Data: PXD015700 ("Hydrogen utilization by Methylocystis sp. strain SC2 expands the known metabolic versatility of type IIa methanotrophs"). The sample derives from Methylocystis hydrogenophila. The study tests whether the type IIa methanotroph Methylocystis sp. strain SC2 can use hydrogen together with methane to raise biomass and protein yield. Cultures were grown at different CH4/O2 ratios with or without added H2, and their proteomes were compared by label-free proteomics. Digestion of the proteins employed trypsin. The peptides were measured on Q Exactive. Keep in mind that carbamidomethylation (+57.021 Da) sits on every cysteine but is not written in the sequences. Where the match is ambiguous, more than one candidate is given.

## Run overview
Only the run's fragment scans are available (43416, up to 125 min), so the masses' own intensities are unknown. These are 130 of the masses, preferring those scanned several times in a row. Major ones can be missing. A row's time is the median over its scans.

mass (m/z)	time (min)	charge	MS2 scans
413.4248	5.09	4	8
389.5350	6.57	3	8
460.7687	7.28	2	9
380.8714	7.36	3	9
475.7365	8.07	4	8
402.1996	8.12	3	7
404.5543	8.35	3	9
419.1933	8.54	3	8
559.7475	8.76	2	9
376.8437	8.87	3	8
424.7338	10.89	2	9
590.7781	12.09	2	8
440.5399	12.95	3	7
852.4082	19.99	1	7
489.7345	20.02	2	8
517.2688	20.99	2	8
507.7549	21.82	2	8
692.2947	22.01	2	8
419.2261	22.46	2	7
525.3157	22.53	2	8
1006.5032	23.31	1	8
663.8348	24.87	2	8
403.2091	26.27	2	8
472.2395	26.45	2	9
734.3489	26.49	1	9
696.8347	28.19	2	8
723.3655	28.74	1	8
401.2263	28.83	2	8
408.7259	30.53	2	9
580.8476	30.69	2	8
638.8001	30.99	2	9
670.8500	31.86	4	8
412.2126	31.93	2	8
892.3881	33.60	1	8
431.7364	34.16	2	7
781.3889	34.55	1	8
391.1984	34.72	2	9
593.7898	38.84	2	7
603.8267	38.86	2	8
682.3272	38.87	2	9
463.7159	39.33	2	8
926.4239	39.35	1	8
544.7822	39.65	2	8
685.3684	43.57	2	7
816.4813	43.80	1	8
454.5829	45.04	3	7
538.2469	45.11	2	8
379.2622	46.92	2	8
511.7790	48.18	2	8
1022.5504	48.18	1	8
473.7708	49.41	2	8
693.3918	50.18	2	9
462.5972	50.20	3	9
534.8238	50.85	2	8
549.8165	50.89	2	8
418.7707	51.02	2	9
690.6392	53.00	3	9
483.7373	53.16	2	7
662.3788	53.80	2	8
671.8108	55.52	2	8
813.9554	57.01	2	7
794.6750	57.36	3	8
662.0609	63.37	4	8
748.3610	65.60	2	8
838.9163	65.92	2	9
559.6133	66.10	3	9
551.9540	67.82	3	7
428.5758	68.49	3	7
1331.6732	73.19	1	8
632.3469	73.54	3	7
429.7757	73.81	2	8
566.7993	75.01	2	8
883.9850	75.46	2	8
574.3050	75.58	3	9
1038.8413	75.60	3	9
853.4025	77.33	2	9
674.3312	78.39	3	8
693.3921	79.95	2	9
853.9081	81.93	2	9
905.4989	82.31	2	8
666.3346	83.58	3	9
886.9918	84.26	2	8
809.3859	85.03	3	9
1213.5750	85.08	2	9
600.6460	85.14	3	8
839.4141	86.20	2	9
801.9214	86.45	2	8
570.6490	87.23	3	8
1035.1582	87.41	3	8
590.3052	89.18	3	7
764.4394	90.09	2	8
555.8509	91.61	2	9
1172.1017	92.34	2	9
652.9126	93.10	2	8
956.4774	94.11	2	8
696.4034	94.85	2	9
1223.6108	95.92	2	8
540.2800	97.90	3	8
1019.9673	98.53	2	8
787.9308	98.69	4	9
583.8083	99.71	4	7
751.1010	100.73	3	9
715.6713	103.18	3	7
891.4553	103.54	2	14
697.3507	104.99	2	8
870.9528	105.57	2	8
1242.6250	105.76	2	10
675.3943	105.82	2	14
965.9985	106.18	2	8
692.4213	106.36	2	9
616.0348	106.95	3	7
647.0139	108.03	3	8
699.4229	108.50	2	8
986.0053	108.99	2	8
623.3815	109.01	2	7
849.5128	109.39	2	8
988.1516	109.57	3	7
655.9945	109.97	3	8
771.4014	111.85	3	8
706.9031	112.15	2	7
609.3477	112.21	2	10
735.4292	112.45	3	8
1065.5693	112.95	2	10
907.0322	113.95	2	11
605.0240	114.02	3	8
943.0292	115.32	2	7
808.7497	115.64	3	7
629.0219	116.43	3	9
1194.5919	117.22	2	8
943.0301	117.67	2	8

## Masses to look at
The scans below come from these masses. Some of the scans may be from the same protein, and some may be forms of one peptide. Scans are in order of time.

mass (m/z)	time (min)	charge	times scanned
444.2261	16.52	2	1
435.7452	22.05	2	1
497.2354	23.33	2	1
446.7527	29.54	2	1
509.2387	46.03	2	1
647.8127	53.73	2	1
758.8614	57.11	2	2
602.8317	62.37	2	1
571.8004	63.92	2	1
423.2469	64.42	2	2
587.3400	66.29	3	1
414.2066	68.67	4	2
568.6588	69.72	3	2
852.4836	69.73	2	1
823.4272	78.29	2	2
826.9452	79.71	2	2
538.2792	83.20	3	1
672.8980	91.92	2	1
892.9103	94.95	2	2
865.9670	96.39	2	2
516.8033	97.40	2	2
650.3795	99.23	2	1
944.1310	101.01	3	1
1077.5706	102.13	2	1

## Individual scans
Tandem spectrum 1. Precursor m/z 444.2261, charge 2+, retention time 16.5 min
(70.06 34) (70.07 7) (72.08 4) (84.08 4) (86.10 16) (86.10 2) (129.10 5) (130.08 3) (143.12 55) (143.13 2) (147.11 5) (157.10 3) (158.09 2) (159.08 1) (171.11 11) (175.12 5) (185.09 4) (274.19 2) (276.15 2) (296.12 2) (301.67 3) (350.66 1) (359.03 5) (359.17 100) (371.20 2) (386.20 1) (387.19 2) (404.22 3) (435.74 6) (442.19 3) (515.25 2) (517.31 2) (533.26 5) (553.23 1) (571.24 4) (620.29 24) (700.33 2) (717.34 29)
Marked peaks: y6^2+ 359.17; a2 143.12; imm. P 70.06; y6 717.34; y5 620.29; imm. L/I 86.10; b2 171.11; y1-H2O 129.10; y4 533.26; y1 147.11; PS internal 185.09; PSEQE internal 571.24; imm. K-NH3 84.08; PS-CO internal 157.10; PSEQ internal 442.19; y1-NH3 130.08; y3 404.22; y2 276.15; y3-NH3 387.19; y3-H2O 386.20; y6-NH3^2+ 350.66
ID: GLPSEQEK [secure, 99%]

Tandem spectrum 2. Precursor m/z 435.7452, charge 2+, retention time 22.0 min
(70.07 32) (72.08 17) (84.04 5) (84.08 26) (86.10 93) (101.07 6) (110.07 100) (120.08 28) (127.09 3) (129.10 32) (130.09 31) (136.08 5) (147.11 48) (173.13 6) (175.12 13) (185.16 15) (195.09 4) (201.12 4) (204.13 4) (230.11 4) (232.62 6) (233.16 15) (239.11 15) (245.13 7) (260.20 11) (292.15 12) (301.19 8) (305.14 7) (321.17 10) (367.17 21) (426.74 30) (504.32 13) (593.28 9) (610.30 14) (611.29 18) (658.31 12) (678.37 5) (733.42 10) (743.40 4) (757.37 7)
Marked peaks: imm. H 110.07; imm. L/I 86.10; y1 147.11; y1-H2O 129.10; imm. P 70.07; y1-NH3 130.09; prec-H2O^2+ 426.74; imm. F 120.08; imm. K-NH3 84.08; b3 367.17; b5 611.29; b2 239.11; y4 504.32; y2 260.20; y6 733.42; b5-H2O 593.28; PF internal 245.13; imm. Q 101.07; b4^2+ 232.62; imm. Q-NH3 84.04; TQ internal 230.11
ID: HTQPFIK [secure, 99%]

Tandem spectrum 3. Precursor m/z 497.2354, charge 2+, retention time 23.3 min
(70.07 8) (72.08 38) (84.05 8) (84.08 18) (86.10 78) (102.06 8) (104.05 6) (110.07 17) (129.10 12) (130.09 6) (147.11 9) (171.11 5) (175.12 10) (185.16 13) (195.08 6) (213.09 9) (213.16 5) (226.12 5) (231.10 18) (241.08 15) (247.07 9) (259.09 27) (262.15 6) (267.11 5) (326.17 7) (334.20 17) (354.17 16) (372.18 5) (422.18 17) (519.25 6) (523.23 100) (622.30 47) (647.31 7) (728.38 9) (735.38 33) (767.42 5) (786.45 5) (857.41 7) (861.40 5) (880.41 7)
Marked peaks: y4 523.23; imm. L/I 86.10; y5 622.30; imm. V 72.08; y6 735.38; b2 259.09; a2 231.10; y3 422.18; b3-H2O 354.17; b2-H2O 241.08; LV-CO internal 185.16; y1 175.12; a1 102.06; imm. E-H2O 84.05; y2 262.15; b3 372.18; LV internal 213.16
ID: EELVTCSR [secure, 99%]

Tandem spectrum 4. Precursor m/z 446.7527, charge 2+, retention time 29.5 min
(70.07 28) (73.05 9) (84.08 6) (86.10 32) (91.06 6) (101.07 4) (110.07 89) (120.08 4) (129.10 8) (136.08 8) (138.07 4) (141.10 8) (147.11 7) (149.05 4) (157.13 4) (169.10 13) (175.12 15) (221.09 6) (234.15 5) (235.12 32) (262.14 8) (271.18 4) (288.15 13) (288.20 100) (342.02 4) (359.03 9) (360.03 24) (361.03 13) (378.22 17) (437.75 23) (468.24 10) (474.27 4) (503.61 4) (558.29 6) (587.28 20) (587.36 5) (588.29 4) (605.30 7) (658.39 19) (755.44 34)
Marked peaks: y2 288.20; imm. H 110.07; y7 755.44; b2 235.12; imm. L/I 86.10; imm. P 70.07; prec-H2O^2+ 437.75; y6 658.39; y7^2+ 378.22; y1 175.12; PA internal 169.10; PALAD internal 468.24; PA-CO internal 141.10; b6 605.30; y2-NH3 271.18; y4 474.27
ID: HPALADIR [secure, 99%]

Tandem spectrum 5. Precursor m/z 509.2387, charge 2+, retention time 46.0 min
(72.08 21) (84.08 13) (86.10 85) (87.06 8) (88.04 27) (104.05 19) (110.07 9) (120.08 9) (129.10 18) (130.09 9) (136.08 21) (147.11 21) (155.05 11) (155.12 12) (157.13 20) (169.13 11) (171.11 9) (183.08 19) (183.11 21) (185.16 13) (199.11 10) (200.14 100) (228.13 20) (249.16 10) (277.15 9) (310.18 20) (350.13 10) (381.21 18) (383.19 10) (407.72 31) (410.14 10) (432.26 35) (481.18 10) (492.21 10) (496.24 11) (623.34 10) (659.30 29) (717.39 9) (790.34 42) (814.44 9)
Marked peaks: a2 200.14; imm. L/I 86.10; y6 790.34; y5 659.30; imm. D 88.04; imm. Y 136.08; y1 147.11; y2 310.18; b2 228.13; imm. M 104.05; y3 381.21; y1-H2O 129.10; imm. K-NH3 84.08; y4 496.24; YDA internal 350.13; MYDA internal 481.18; MYD internal 410.14; y1-NH3 130.09; a1 87.06
ID: NLMYDAYK [secure, 99%]

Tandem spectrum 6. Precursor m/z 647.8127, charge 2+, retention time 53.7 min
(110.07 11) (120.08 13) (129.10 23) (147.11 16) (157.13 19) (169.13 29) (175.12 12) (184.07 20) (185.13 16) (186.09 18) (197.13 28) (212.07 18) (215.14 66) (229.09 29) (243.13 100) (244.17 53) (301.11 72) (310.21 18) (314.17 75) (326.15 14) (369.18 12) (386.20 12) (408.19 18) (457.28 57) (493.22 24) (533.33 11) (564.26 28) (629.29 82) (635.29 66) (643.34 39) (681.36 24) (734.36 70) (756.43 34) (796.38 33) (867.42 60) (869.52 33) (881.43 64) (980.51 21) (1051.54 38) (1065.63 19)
Marked peaks: b3 301.11; y7 734.36; y6 635.29; y8 881.43; y5 564.26; y4 493.22; b2 186.09; imm. F 120.08; y1 175.12
ID: ANDLFVAAGCTR [secure, 99%]
Likely co-fragmented peptide: NNPVLIGEPGVGK (2+), giving y1 147.11; b2 229.09; b3 326.15; y5 457.28; y7 643.34; y8 756.43; y11 1065.63

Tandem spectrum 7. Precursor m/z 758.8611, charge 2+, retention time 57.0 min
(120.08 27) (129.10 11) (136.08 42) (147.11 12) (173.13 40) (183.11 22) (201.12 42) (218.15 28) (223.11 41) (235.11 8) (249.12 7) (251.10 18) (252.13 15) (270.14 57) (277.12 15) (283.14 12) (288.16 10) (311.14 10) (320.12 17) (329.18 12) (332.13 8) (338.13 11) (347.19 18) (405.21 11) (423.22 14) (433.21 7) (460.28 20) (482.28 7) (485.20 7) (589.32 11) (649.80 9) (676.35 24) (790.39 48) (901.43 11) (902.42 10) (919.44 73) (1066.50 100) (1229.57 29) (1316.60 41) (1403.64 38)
Marked peaks: y9 1066.50; y8 919.44; b3-H2O 270.14; y7 790.39; imm. Y 136.08; b2 201.12; y11 1316.60; SY-CO internal 223.11; a2 173.13; y12 1403.64; y10 1229.57; y2 218.15; imm. F 120.08; y6 676.35; b2-H2O 183.11; y4 460.28; SY internal 251.10; y3 347.19; SSY-H2O internal 320.12; FE internal 277.12; y1 147.11; y3-H2O 329.18; YF-CO internal 283.14; y8-H2O 901.43; SSY internal 338.13; y1-H2O 129.10; y5 589.32; b3 288.16; y8-NH3 902.42; YF internal 311.14; y11-H2O^2+ 649.80; SSYF internal 485.20; b4-H2O 433.21; FE-CO internal 249.12
ID: ISSYFENSELEAK [secure, 99%]

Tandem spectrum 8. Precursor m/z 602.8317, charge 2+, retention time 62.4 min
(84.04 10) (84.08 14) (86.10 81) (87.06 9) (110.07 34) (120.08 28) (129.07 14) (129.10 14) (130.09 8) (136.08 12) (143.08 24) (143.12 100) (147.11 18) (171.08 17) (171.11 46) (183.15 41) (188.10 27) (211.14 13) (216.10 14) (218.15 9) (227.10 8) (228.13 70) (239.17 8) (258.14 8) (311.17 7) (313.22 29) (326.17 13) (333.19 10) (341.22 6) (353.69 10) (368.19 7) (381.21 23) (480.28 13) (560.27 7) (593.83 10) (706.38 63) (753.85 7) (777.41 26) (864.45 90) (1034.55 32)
Marked peaks: a2 143.12; y8 864.45; imm. L/I 86.10; b3 228.13; y6 706.38; b2 171.11; y10 1034.55; a4 313.22; y7 777.41; y3 381.21; y1 147.11; y1-H2O 129.10; imm. K-NH3 84.08; PEV internal 326.17; y4 480.28; imm. Y 136.08; prec-H2O^2+ 593.83; y6^2+ 353.69; imm. E-H2O 84.04; y2 218.15; y1-NH3 130.09; PE internal 227.10; GLS internal 258.14; PEVYA internal 560.27; b4 341.22
ID: GLGLSAPEVYAK [secure, 99%]

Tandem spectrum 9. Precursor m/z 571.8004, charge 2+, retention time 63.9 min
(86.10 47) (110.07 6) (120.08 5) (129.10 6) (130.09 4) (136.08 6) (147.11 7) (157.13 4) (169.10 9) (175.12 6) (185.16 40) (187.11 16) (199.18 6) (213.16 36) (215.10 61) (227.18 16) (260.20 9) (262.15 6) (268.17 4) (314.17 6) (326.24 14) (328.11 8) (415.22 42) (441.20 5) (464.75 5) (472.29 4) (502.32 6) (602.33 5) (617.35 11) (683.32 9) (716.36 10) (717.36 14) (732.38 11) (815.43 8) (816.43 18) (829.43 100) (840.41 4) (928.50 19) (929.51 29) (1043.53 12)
Marked peaks: y7 829.43; b2 215.10; imm. L/I 86.10; y7^2+ 415.22; y8 928.50; a2 187.11; y9 1043.53; y6 732.38; y5 617.35; PDDLEL internal 683.32; y2 260.20; PDD internal 328.11; y1 147.11; y1-H2O 129.10; y4 502.32; b3 314.17; PDDL internal 441.20; y8^2+ 464.75; y1-NH3 130.09
ID: VDVPDDLELK [secure, 99%]
Likely co-fragmented peptide: IVIVDESPIR (2+), giving y1 175.12; b2 213.16; b3 326.24; y4 472.29; y6 716.36; y7 815.43

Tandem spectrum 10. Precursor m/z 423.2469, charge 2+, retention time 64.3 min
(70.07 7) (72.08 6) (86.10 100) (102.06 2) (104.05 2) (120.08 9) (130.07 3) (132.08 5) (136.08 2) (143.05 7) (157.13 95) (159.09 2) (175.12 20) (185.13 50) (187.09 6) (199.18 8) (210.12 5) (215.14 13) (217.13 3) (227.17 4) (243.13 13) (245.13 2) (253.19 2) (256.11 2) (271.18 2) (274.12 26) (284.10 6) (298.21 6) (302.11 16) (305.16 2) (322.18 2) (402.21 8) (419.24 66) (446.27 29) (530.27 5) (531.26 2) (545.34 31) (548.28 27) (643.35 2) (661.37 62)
Marked peaks: imm. L/I 86.10; a2 157.13; y3 419.24; y5 661.37; b2 185.13; y4 548.28; y1 175.12; LE-CO internal 215.14; LE internal 243.13; imm. F 120.08; y3-NH3 402.21; LL-CO internal 199.18; imm. P 70.07; b3 298.21; y4-H2O 530.27; LL internal 227.17; PF-CO internal 217.13; y2-NH3 305.16; imm. E 102.06; y2 322.18; y5-H2O 643.35; PF internal 245.13
ID: ALLEPFR [secure, 99%]

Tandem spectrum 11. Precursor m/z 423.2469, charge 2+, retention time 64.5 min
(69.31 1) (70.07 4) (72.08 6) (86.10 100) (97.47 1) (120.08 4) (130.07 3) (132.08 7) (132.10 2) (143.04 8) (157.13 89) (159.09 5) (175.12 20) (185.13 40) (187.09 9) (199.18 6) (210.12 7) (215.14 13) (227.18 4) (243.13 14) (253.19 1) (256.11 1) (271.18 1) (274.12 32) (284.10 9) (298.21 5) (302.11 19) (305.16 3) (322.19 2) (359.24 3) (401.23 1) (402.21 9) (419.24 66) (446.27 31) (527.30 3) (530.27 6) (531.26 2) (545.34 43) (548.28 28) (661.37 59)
The same precursor as scan 10 and at about the same time. The peaks in common include that scan's b2, b3, y1, y2, y3, y4 and y5.
Marked peaks: imm. L/I 86.10; a2 157.13; y3 419.24; y5 661.37; b2 185.13; y4 548.28; y1 175.12; LE internal 243.13; LE-CO internal 215.14; y3-NH3 402.21; y4-H2O 530.27; LL-CO internal 199.18; b3 298.21; imm. F 120.08; imm. P 70.07; LL internal 227.18; y2-NH3 305.16; y2 322.19; y3-H2O 401.23
ID: ALLEPFR [secure, 99%]

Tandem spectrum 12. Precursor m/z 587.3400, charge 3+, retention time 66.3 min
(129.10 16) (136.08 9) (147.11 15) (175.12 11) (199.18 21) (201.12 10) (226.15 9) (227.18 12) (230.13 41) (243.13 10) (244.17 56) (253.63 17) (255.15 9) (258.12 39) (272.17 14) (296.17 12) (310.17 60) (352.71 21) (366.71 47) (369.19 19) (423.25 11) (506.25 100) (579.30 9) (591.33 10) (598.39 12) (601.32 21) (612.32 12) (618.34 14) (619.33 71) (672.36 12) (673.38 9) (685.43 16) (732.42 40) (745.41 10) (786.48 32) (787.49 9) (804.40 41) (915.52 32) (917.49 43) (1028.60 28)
Marked peaks: b4 506.25; b5 619.33; b5^2+ 310.17; y2 244.17; b6^2+ 366.71; b6 732.42; y8 786.48; y9 915.52; y10 1028.60; b5-H2O 601.32; II-CO internal 199.18; b3 369.19; b4^2+ 253.63; y7 685.43; y1-H2O 129.10; y1 147.11; II internal 227.18; y6 598.39; b7^2+ 423.25; a5 591.33; IE internal 243.13; y2-H2O 226.15
ID: RPDHIIIETSGLALPK [secure, 99%]

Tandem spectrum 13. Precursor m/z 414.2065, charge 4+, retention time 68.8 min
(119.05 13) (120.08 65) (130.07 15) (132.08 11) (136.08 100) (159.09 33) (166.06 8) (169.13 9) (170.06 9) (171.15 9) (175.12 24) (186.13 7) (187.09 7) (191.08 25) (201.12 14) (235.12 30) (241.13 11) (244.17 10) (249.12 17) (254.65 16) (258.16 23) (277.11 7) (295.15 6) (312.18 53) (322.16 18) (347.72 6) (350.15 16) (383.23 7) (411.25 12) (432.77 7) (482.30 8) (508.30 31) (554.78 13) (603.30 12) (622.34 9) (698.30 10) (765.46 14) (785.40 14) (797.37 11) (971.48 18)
Marked peaks: imm. Y 136.08; y2 312.18; imm. W 159.09; y4 508.30; PH internal 235.12; y1 175.12; a2 322.16; y7 971.48; b2 350.15; y4^2+ 254.65; y6 785.40; y8^2+ 554.78; y3 411.25; y9^2+ 603.30; PHWYN internal 698.30; y5 622.34; y2-NH3 295.15
ID: YWVPHWYNPVHR [secure, 99%]

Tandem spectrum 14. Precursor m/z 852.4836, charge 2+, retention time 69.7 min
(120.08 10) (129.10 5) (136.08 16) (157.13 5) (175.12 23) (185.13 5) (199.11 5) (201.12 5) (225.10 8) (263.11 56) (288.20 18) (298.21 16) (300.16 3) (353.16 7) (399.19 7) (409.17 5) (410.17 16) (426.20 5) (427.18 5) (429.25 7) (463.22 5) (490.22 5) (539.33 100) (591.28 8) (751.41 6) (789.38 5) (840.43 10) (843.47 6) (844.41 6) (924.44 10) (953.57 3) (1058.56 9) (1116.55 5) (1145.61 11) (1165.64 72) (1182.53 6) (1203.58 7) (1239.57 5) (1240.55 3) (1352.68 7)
Marked peaks: y5 539.33; b11 1165.64; y1 175.12; y2 288.20; b3 298.21; y11-NH3 1145.61; b4 429.25; y7 751.41; b2 185.13; a2 157.13; IS internal 201.12; b9 953.57
ID: AILMISPARPDGPPIR [probable, 90%]

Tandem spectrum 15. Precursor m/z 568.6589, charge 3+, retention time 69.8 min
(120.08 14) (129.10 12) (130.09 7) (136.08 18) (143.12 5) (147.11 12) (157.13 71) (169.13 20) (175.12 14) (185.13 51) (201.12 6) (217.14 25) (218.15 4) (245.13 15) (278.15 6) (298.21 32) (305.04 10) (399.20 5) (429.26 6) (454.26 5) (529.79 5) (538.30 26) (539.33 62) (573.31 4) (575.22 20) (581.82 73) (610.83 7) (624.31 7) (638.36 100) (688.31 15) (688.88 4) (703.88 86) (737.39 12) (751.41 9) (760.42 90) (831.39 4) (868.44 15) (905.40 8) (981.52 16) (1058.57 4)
Same neutral mass as scan 14, at another charge and at about the same time. The peaks in common include scan 14's b2, b3, b4, y1, y5 and y7.
Marked peaks: y12^2+ 638.36; y14^2+ 760.42; y13^2+ 703.88; y11^2+ 581.82; a2 157.13; y5 539.33; b2 185.13; b3 298.21; y10^2+ 538.30; LM-CO internal 217.14; LM internal 245.13; y1 175.12; y7 751.41; IS internal 201.12; b4 429.26; y8^2+ 454.26; y10-NH3^2+ 529.79; y10-NH3 1058.57; y11-NH3^2+ 573.31
ID: AILMISPARPDGPPIR [secure, 99%]

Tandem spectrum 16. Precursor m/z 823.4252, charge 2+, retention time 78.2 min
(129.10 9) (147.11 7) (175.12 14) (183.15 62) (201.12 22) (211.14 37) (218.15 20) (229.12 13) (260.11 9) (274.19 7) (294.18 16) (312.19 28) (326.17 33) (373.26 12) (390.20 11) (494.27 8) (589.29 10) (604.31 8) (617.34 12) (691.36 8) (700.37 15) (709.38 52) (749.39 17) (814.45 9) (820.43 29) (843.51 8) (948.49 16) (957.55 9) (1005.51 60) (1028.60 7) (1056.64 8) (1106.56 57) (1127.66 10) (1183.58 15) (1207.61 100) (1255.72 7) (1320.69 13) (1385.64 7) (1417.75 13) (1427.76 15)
Marked peaks: y11 1207.61; LP-CO internal 183.15; y9 1005.51; y10 1106.56; y13^2+ 709.38; LP internal 211.14; b3 326.17; y7 820.43; PIT internal 312.19; a2 201.12; y6 749.39; y8 948.49; PIT-H2O internal 294.18; y13-H2O^2+ 700.37; y1 175.12; y12 1320.69; y13 1417.75; b2 229.12; y3 373.26; y5-H2O 617.34; y11^2+ 604.31; y2 274.19
ID: DLPITTGQANFDVVR [probable, 90%]
Likely co-fragmented peptide: RVVFDLINVAQGDAK (2+), giving y1 147.11; y2 218.15; y4 390.20; y6 589.29; b7 843.51; b8 957.55; b10 1127.66; b11 1255.72; b13 1427.76

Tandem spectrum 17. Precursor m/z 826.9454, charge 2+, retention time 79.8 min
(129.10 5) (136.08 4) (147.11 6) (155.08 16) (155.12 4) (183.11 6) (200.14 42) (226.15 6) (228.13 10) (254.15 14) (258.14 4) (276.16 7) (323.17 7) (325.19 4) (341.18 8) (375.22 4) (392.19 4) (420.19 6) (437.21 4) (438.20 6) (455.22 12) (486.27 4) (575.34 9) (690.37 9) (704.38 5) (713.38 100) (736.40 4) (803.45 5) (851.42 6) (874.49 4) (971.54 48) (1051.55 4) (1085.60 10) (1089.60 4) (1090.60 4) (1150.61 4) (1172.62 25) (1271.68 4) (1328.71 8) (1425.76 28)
Marked peaks: y14^2+ 713.38; y9 971.54; a2 200.14; y14 1425.76; y11 1172.62; PG internal 155.08; PGV internal 254.15; PGVSN internal 455.22; b2 228.13; y6 690.37; y5 575.34; y13 1328.71; PGVS internal 341.18; y2 276.16; y1 147.11; y14-H2O^2+ 704.38; y1-H2O 129.10; y7 803.45; y8 874.49; y2-H2O 258.14; y3 375.22; y9^2+ 486.27; b3 325.19; y12 1271.68
ID: NLPGVSNPAIDSLVEK [secure, 99%]

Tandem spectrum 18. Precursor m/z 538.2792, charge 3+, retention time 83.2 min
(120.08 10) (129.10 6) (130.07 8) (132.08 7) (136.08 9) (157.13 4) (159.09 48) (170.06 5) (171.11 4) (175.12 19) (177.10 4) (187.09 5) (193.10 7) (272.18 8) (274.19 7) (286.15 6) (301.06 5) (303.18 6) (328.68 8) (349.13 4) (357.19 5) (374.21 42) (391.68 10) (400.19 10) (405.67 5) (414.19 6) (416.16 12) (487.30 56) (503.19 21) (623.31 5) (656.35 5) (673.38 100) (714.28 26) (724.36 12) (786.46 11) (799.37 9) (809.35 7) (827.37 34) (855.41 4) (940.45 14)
Marked peaks: y5 673.38; y4 487.30; imm. W 159.09; y3 374.21; b7 827.37; b6 714.28; b4 503.19; y1 175.12; b8 940.45; b3 416.16; y6 786.46; imm. Y 136.08; a7 799.37; y5-NH3^2+ 328.68; b7-H2O 809.35; y2 303.18; y2-NH3 286.15; b7^2+ 414.19; y3-NH3 357.19; y5-NH3 656.35; b7-NH3^2+ 405.67; b6-NH3^2+ 349.13
ID: DYHSPNLLWLAQR [secure, 99%]

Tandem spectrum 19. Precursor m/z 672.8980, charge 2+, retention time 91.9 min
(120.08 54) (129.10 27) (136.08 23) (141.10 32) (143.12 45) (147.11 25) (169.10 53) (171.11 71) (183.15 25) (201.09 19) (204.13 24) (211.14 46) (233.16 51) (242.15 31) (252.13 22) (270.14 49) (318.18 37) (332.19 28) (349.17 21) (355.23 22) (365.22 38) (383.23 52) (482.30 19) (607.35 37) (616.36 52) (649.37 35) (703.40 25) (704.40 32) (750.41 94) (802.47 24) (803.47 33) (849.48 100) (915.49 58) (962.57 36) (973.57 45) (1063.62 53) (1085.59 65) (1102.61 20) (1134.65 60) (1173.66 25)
Marked peaks: y9 849.48; y8 750.41; LG internal 171.11; y12 1134.65; imm. F 120.08; y11 1063.62; PA internal 169.10; y13^2+ 616.36; b4 383.23; PAT internal 270.14; b2 211.14; LG-CO internal 143.12; b4-H2O 365.22; GFL internal 318.18; y13-H2O^2+ 607.35; y10 962.57; y7 649.37; PA-CO internal 141.10; LGA internal 242.15; y4 332.19; y1-H2O 129.10; y1 147.11; a2 183.15; y2 204.13; a4 355.23; PAT-H2O internal 252.13; PATIV internal 482.30
ID: IPATIVTGFLGAGK [secure, 99%]

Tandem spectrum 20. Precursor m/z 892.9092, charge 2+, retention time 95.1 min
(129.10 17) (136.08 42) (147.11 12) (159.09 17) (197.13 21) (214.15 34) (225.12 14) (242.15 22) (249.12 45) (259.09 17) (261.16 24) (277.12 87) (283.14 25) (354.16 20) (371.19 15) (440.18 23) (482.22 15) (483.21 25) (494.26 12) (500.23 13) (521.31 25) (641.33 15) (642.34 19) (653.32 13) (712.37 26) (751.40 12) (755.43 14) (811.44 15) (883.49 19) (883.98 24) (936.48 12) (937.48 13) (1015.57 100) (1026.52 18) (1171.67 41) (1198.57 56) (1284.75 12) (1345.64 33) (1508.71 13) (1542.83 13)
Marked peaks: b2 277.12; y11 1198.57; a2 249.12; imm. Y 136.08; y12 1345.64; y6 712.37; b3 440.18; y9 1026.52; y1-H2O 129.10; y5 641.33; y7 811.44; y13 1508.71; y4 494.26; y1 147.11
ID: FEYFGDSQVAFEAFK [secure, 99%]
Likely co-fragmented peptide: QLEELGVPHFIFLNK (2+), giving b2 242.15; y2 261.16; b3 371.19; b4 500.23; y4 521.31; y8 1015.57; y10 1171.67; y11 1284.75; y13 1542.83

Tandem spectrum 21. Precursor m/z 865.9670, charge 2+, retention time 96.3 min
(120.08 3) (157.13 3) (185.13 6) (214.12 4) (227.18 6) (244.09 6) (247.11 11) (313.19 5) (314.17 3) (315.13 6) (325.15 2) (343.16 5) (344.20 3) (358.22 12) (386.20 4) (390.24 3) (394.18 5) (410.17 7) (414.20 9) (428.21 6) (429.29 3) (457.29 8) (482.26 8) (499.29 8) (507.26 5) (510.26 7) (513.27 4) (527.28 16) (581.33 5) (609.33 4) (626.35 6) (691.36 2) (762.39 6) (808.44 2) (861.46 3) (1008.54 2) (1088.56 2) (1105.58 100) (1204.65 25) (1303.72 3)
Marked peaks: y10 1105.58; y11 1204.65; b5 527.28; AENV internal 414.20; a5 499.29; b5-NH3 510.26; b4 428.21; y7 762.39; EN internal 244.09; b6 626.35; b2 185.13; AEN internal 315.13; ENV internal 343.16; NVV internal 313.19; NV internal 214.12; b6-NH3 609.33; SQGL internal 386.20; VPF internal 344.20; y12 1303.72; imm. F 120.08; y8 861.46; b3 314.17; a2 157.13; y9 1008.54; y10-NH3 1088.56; y6 691.36; ENV-H2O internal 325.15
ID: LAENVVPFVAMSQGLR [secure, 99%]

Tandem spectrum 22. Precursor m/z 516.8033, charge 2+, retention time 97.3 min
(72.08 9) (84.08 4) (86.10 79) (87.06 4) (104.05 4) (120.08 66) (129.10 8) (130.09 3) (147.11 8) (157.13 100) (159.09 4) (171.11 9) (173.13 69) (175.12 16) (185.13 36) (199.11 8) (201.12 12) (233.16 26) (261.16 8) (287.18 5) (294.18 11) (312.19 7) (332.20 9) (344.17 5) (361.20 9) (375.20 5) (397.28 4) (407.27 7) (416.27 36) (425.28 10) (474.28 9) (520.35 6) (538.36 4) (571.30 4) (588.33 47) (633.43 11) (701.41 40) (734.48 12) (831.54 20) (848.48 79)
Marked peaks: a2 157.13; imm. L/I 86.10; y6 848.48; imm. F 120.08; y4 588.33; y5 701.41; b2 185.13; IF-CO internal 233.16; y1 175.12; y2 361.20; b3 332.20; y3 474.28; IF internal 261.16; FLN internal 375.20; y2-NH3 344.17; y4-NH3 571.30; imm. N 87.06; imm. W 159.09
ID: AIFLNLWR [secure, 99%]
Likely co-fragmented peptide: SIPTLIIFK (2+), giving y1 147.11; b2 201.12; y2 294.18; y3 407.27; y4 520.35; y5 633.43; y6 734.48

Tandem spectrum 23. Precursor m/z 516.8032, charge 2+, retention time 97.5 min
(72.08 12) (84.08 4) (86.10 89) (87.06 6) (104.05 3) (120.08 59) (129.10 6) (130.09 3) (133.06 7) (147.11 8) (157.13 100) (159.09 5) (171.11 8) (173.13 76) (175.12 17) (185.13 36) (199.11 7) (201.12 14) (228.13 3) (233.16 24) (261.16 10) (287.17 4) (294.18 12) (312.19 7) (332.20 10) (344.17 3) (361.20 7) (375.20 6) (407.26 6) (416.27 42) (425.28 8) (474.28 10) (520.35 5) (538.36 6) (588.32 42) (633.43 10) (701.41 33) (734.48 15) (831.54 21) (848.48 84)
The same precursor as scan 22 and at about the same time. Recurring here: that scan's b2, b3, y1, y2, y3, y4, y5 and y6.
Marked peaks: a2 157.13; imm. L/I 86.10; y6 848.48; imm. F 120.08; y4 588.32; b2 185.13; y5 701.41; IF-CO internal 233.16; y1 175.12; b3 332.20; IF internal 261.16; y3 474.28; y2 361.20; imm. N 87.06; FLN internal 375.20; imm. W 159.09; y2-NH3 344.17; LN internal 228.13
ID: AIFLNLWR [secure, 99%]
Likely co-fragmented peptide: SIPTLIIFK (2+), giving y1 147.11; b2 201.12; y2 294.18; y3 407.26; y5 633.43; y6 734.48; y7 831.54

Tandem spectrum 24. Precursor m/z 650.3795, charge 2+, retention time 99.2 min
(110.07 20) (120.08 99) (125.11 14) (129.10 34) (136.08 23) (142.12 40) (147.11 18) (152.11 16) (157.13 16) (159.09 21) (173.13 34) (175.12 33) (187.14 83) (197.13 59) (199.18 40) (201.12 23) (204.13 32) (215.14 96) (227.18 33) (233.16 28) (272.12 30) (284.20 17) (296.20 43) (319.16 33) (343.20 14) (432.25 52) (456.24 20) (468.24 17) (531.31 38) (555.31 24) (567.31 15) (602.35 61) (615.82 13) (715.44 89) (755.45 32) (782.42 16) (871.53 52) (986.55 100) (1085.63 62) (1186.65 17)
Marked peaks: y10 986.55; b2 215.14; y7 715.44; a2 187.14; y11 1085.63; y6 602.35; b2-H2O 197.13; y9 871.53; y4 432.25; b3-H2O 296.20; y5 531.31; TV-CO internal 173.13; y1-H2O 129.10; y3 319.16; y2 204.13; VDG internal 272.12; TV internal 201.12; y1 147.11; b5-H2O 468.24; VIA internal 284.20; b6-H2O 567.31
ID: LTVDGVIAVIDGK [secure, 99%]

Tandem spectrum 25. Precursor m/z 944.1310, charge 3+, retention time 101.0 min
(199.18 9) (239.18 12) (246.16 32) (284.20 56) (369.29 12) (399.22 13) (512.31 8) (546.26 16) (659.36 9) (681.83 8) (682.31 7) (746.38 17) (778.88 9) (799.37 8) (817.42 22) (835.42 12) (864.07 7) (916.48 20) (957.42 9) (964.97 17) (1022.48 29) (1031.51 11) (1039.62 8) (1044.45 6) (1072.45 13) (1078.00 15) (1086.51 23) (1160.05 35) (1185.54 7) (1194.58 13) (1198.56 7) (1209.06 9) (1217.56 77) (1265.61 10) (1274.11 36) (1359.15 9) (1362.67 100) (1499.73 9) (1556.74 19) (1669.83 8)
Marked peaks: y13 1362.67; y22^2+ 1217.56; b3 284.20; y23^2+ 1274.11; y21^2+ 1160.05; y2 246.16; y19^2+ 1022.48; y8 817.42; y9 916.48; y15 1556.74; y7 746.38; y18^2+ 964.97; y5 546.26; y11 1194.58; GILD internal 399.22; y16^2+ 835.42; y10 1031.51; y12 1265.61; y25^2+ 1359.15; y22-NH3^2+ 1209.06; y15^2+ 778.88; y14 1499.73; y16 1669.83; b5 512.31; y13^2+ 681.83
ID: IGILDFQDCVLGHPAYDVASLGQDAR [secure, 99%]

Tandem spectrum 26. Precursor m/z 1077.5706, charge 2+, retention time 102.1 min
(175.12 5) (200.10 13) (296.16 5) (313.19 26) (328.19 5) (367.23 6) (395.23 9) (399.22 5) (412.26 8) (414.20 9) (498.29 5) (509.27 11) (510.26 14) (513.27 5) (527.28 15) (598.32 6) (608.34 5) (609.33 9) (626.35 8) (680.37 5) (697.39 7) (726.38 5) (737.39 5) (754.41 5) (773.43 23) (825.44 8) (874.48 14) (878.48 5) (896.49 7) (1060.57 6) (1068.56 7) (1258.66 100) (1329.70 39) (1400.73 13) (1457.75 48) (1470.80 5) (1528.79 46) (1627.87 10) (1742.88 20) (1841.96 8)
Marked peaks: none
ID: no peptide assigned

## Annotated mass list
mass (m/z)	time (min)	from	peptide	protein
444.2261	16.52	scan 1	GLPSEQEK	ABC transporter substrate-binding protein (A0ABX6EGD5)
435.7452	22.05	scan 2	HTQPFIK	ABC transporter substrate-binding protein (A0ABX6EGD5)
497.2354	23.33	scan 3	EELVTCSR	ABC transporter substrate-binding protein (A0ABX6EGD5)
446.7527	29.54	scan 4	HPALADIR	tsaE
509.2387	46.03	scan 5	NLMYDAYK	ABC transporter substrate-binding protein (A0ABX6EGD5)
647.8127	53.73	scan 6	ANDLFVAAGCTR	ABC transporter substrate-binding protein (A0ABX6EGD5)
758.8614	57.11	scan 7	ISSYFENSELEAK	ABC transporter substrate-binding protein (A0ABX6EGD5)
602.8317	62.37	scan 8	GLGLSAPEVYAK	a variant or close relative of tsaE
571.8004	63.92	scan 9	VDVPDDLELK	tsaE
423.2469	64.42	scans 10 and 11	ALLEPFR	ABC transporter substrate-binding protein (A0ABX6EGD5)
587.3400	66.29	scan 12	RPDHIIIETSGLALPK	Cobalamin biosynthesis protein CobW (A0A9W6GVV7)
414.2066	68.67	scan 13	YWVPHWYNPVHR	ABC transporter substrate-binding protein (A0ABX6EGD5)
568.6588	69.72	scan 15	AILMISPARPDGPPIR	tsaE
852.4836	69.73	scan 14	AILMISPARPDGPPIR	tsaE
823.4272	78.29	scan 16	DLPITTGQANFDVVR	ABC transporter substrate-binding protein (A0ABX6EGD5)
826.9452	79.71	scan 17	NLPGVSNPAIDSLVEK	ABC transporter substrate-binding protein (A0ABX6EGD5)
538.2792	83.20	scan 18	DYHSPNLLWLAQR	tsaE
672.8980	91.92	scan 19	IPATIVTGFLGAGK	Cobalamin biosynthesis protein CobW (A0A9W6GVV7)
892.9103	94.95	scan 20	FEYFGDSQVAFEAFK	ABC transporter substrate-binding protein (A0ABX6EGD5)
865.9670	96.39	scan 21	LAENVVPFVAMSQGLR	tsaE
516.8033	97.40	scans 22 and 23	AIFLNLWR	tsaE
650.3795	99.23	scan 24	LTVDGVIAVIDGK	Cobalamin biosynthesis protein CobW (A0A9W6GVV7)
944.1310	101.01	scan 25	IGILDFQDCVLGHPAYDVASLGQDAR	tsaE
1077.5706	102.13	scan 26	unlabelled	-

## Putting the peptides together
- Scans 1, 2, 3, 5, 6, 7, 10, 11, 13, 16, 17 and 20: 11 peptides of ABC transporter substrate-binding protein (F7D13_02645, A0ABX6EGD5, Methylocystis rosea). These scans cover residues 270-299, 374-381, 383-410, 440-451, 478-484, 545-560, 568-575 and 586-597 of its 636 residues.
- Scans 4, 8, 9, 14, 15, 18, 21, 22, 23 and 25: 8 peptides of tRNA threonylcarbamoyladenosine biosynthesis protein TsaE (tsaE, A0A3G8M1V1, Methylocystis rosea) or of its close relatives.
- Scans 12, 19 and 24: 3 peptides of Cobalamin biosynthesis protein CobW (LMG27198_28020, A0A9W6GVV7, Methylocystis echinoides). These scans cover residues 6-19, 94-109 and 124-136 of its 344 residues.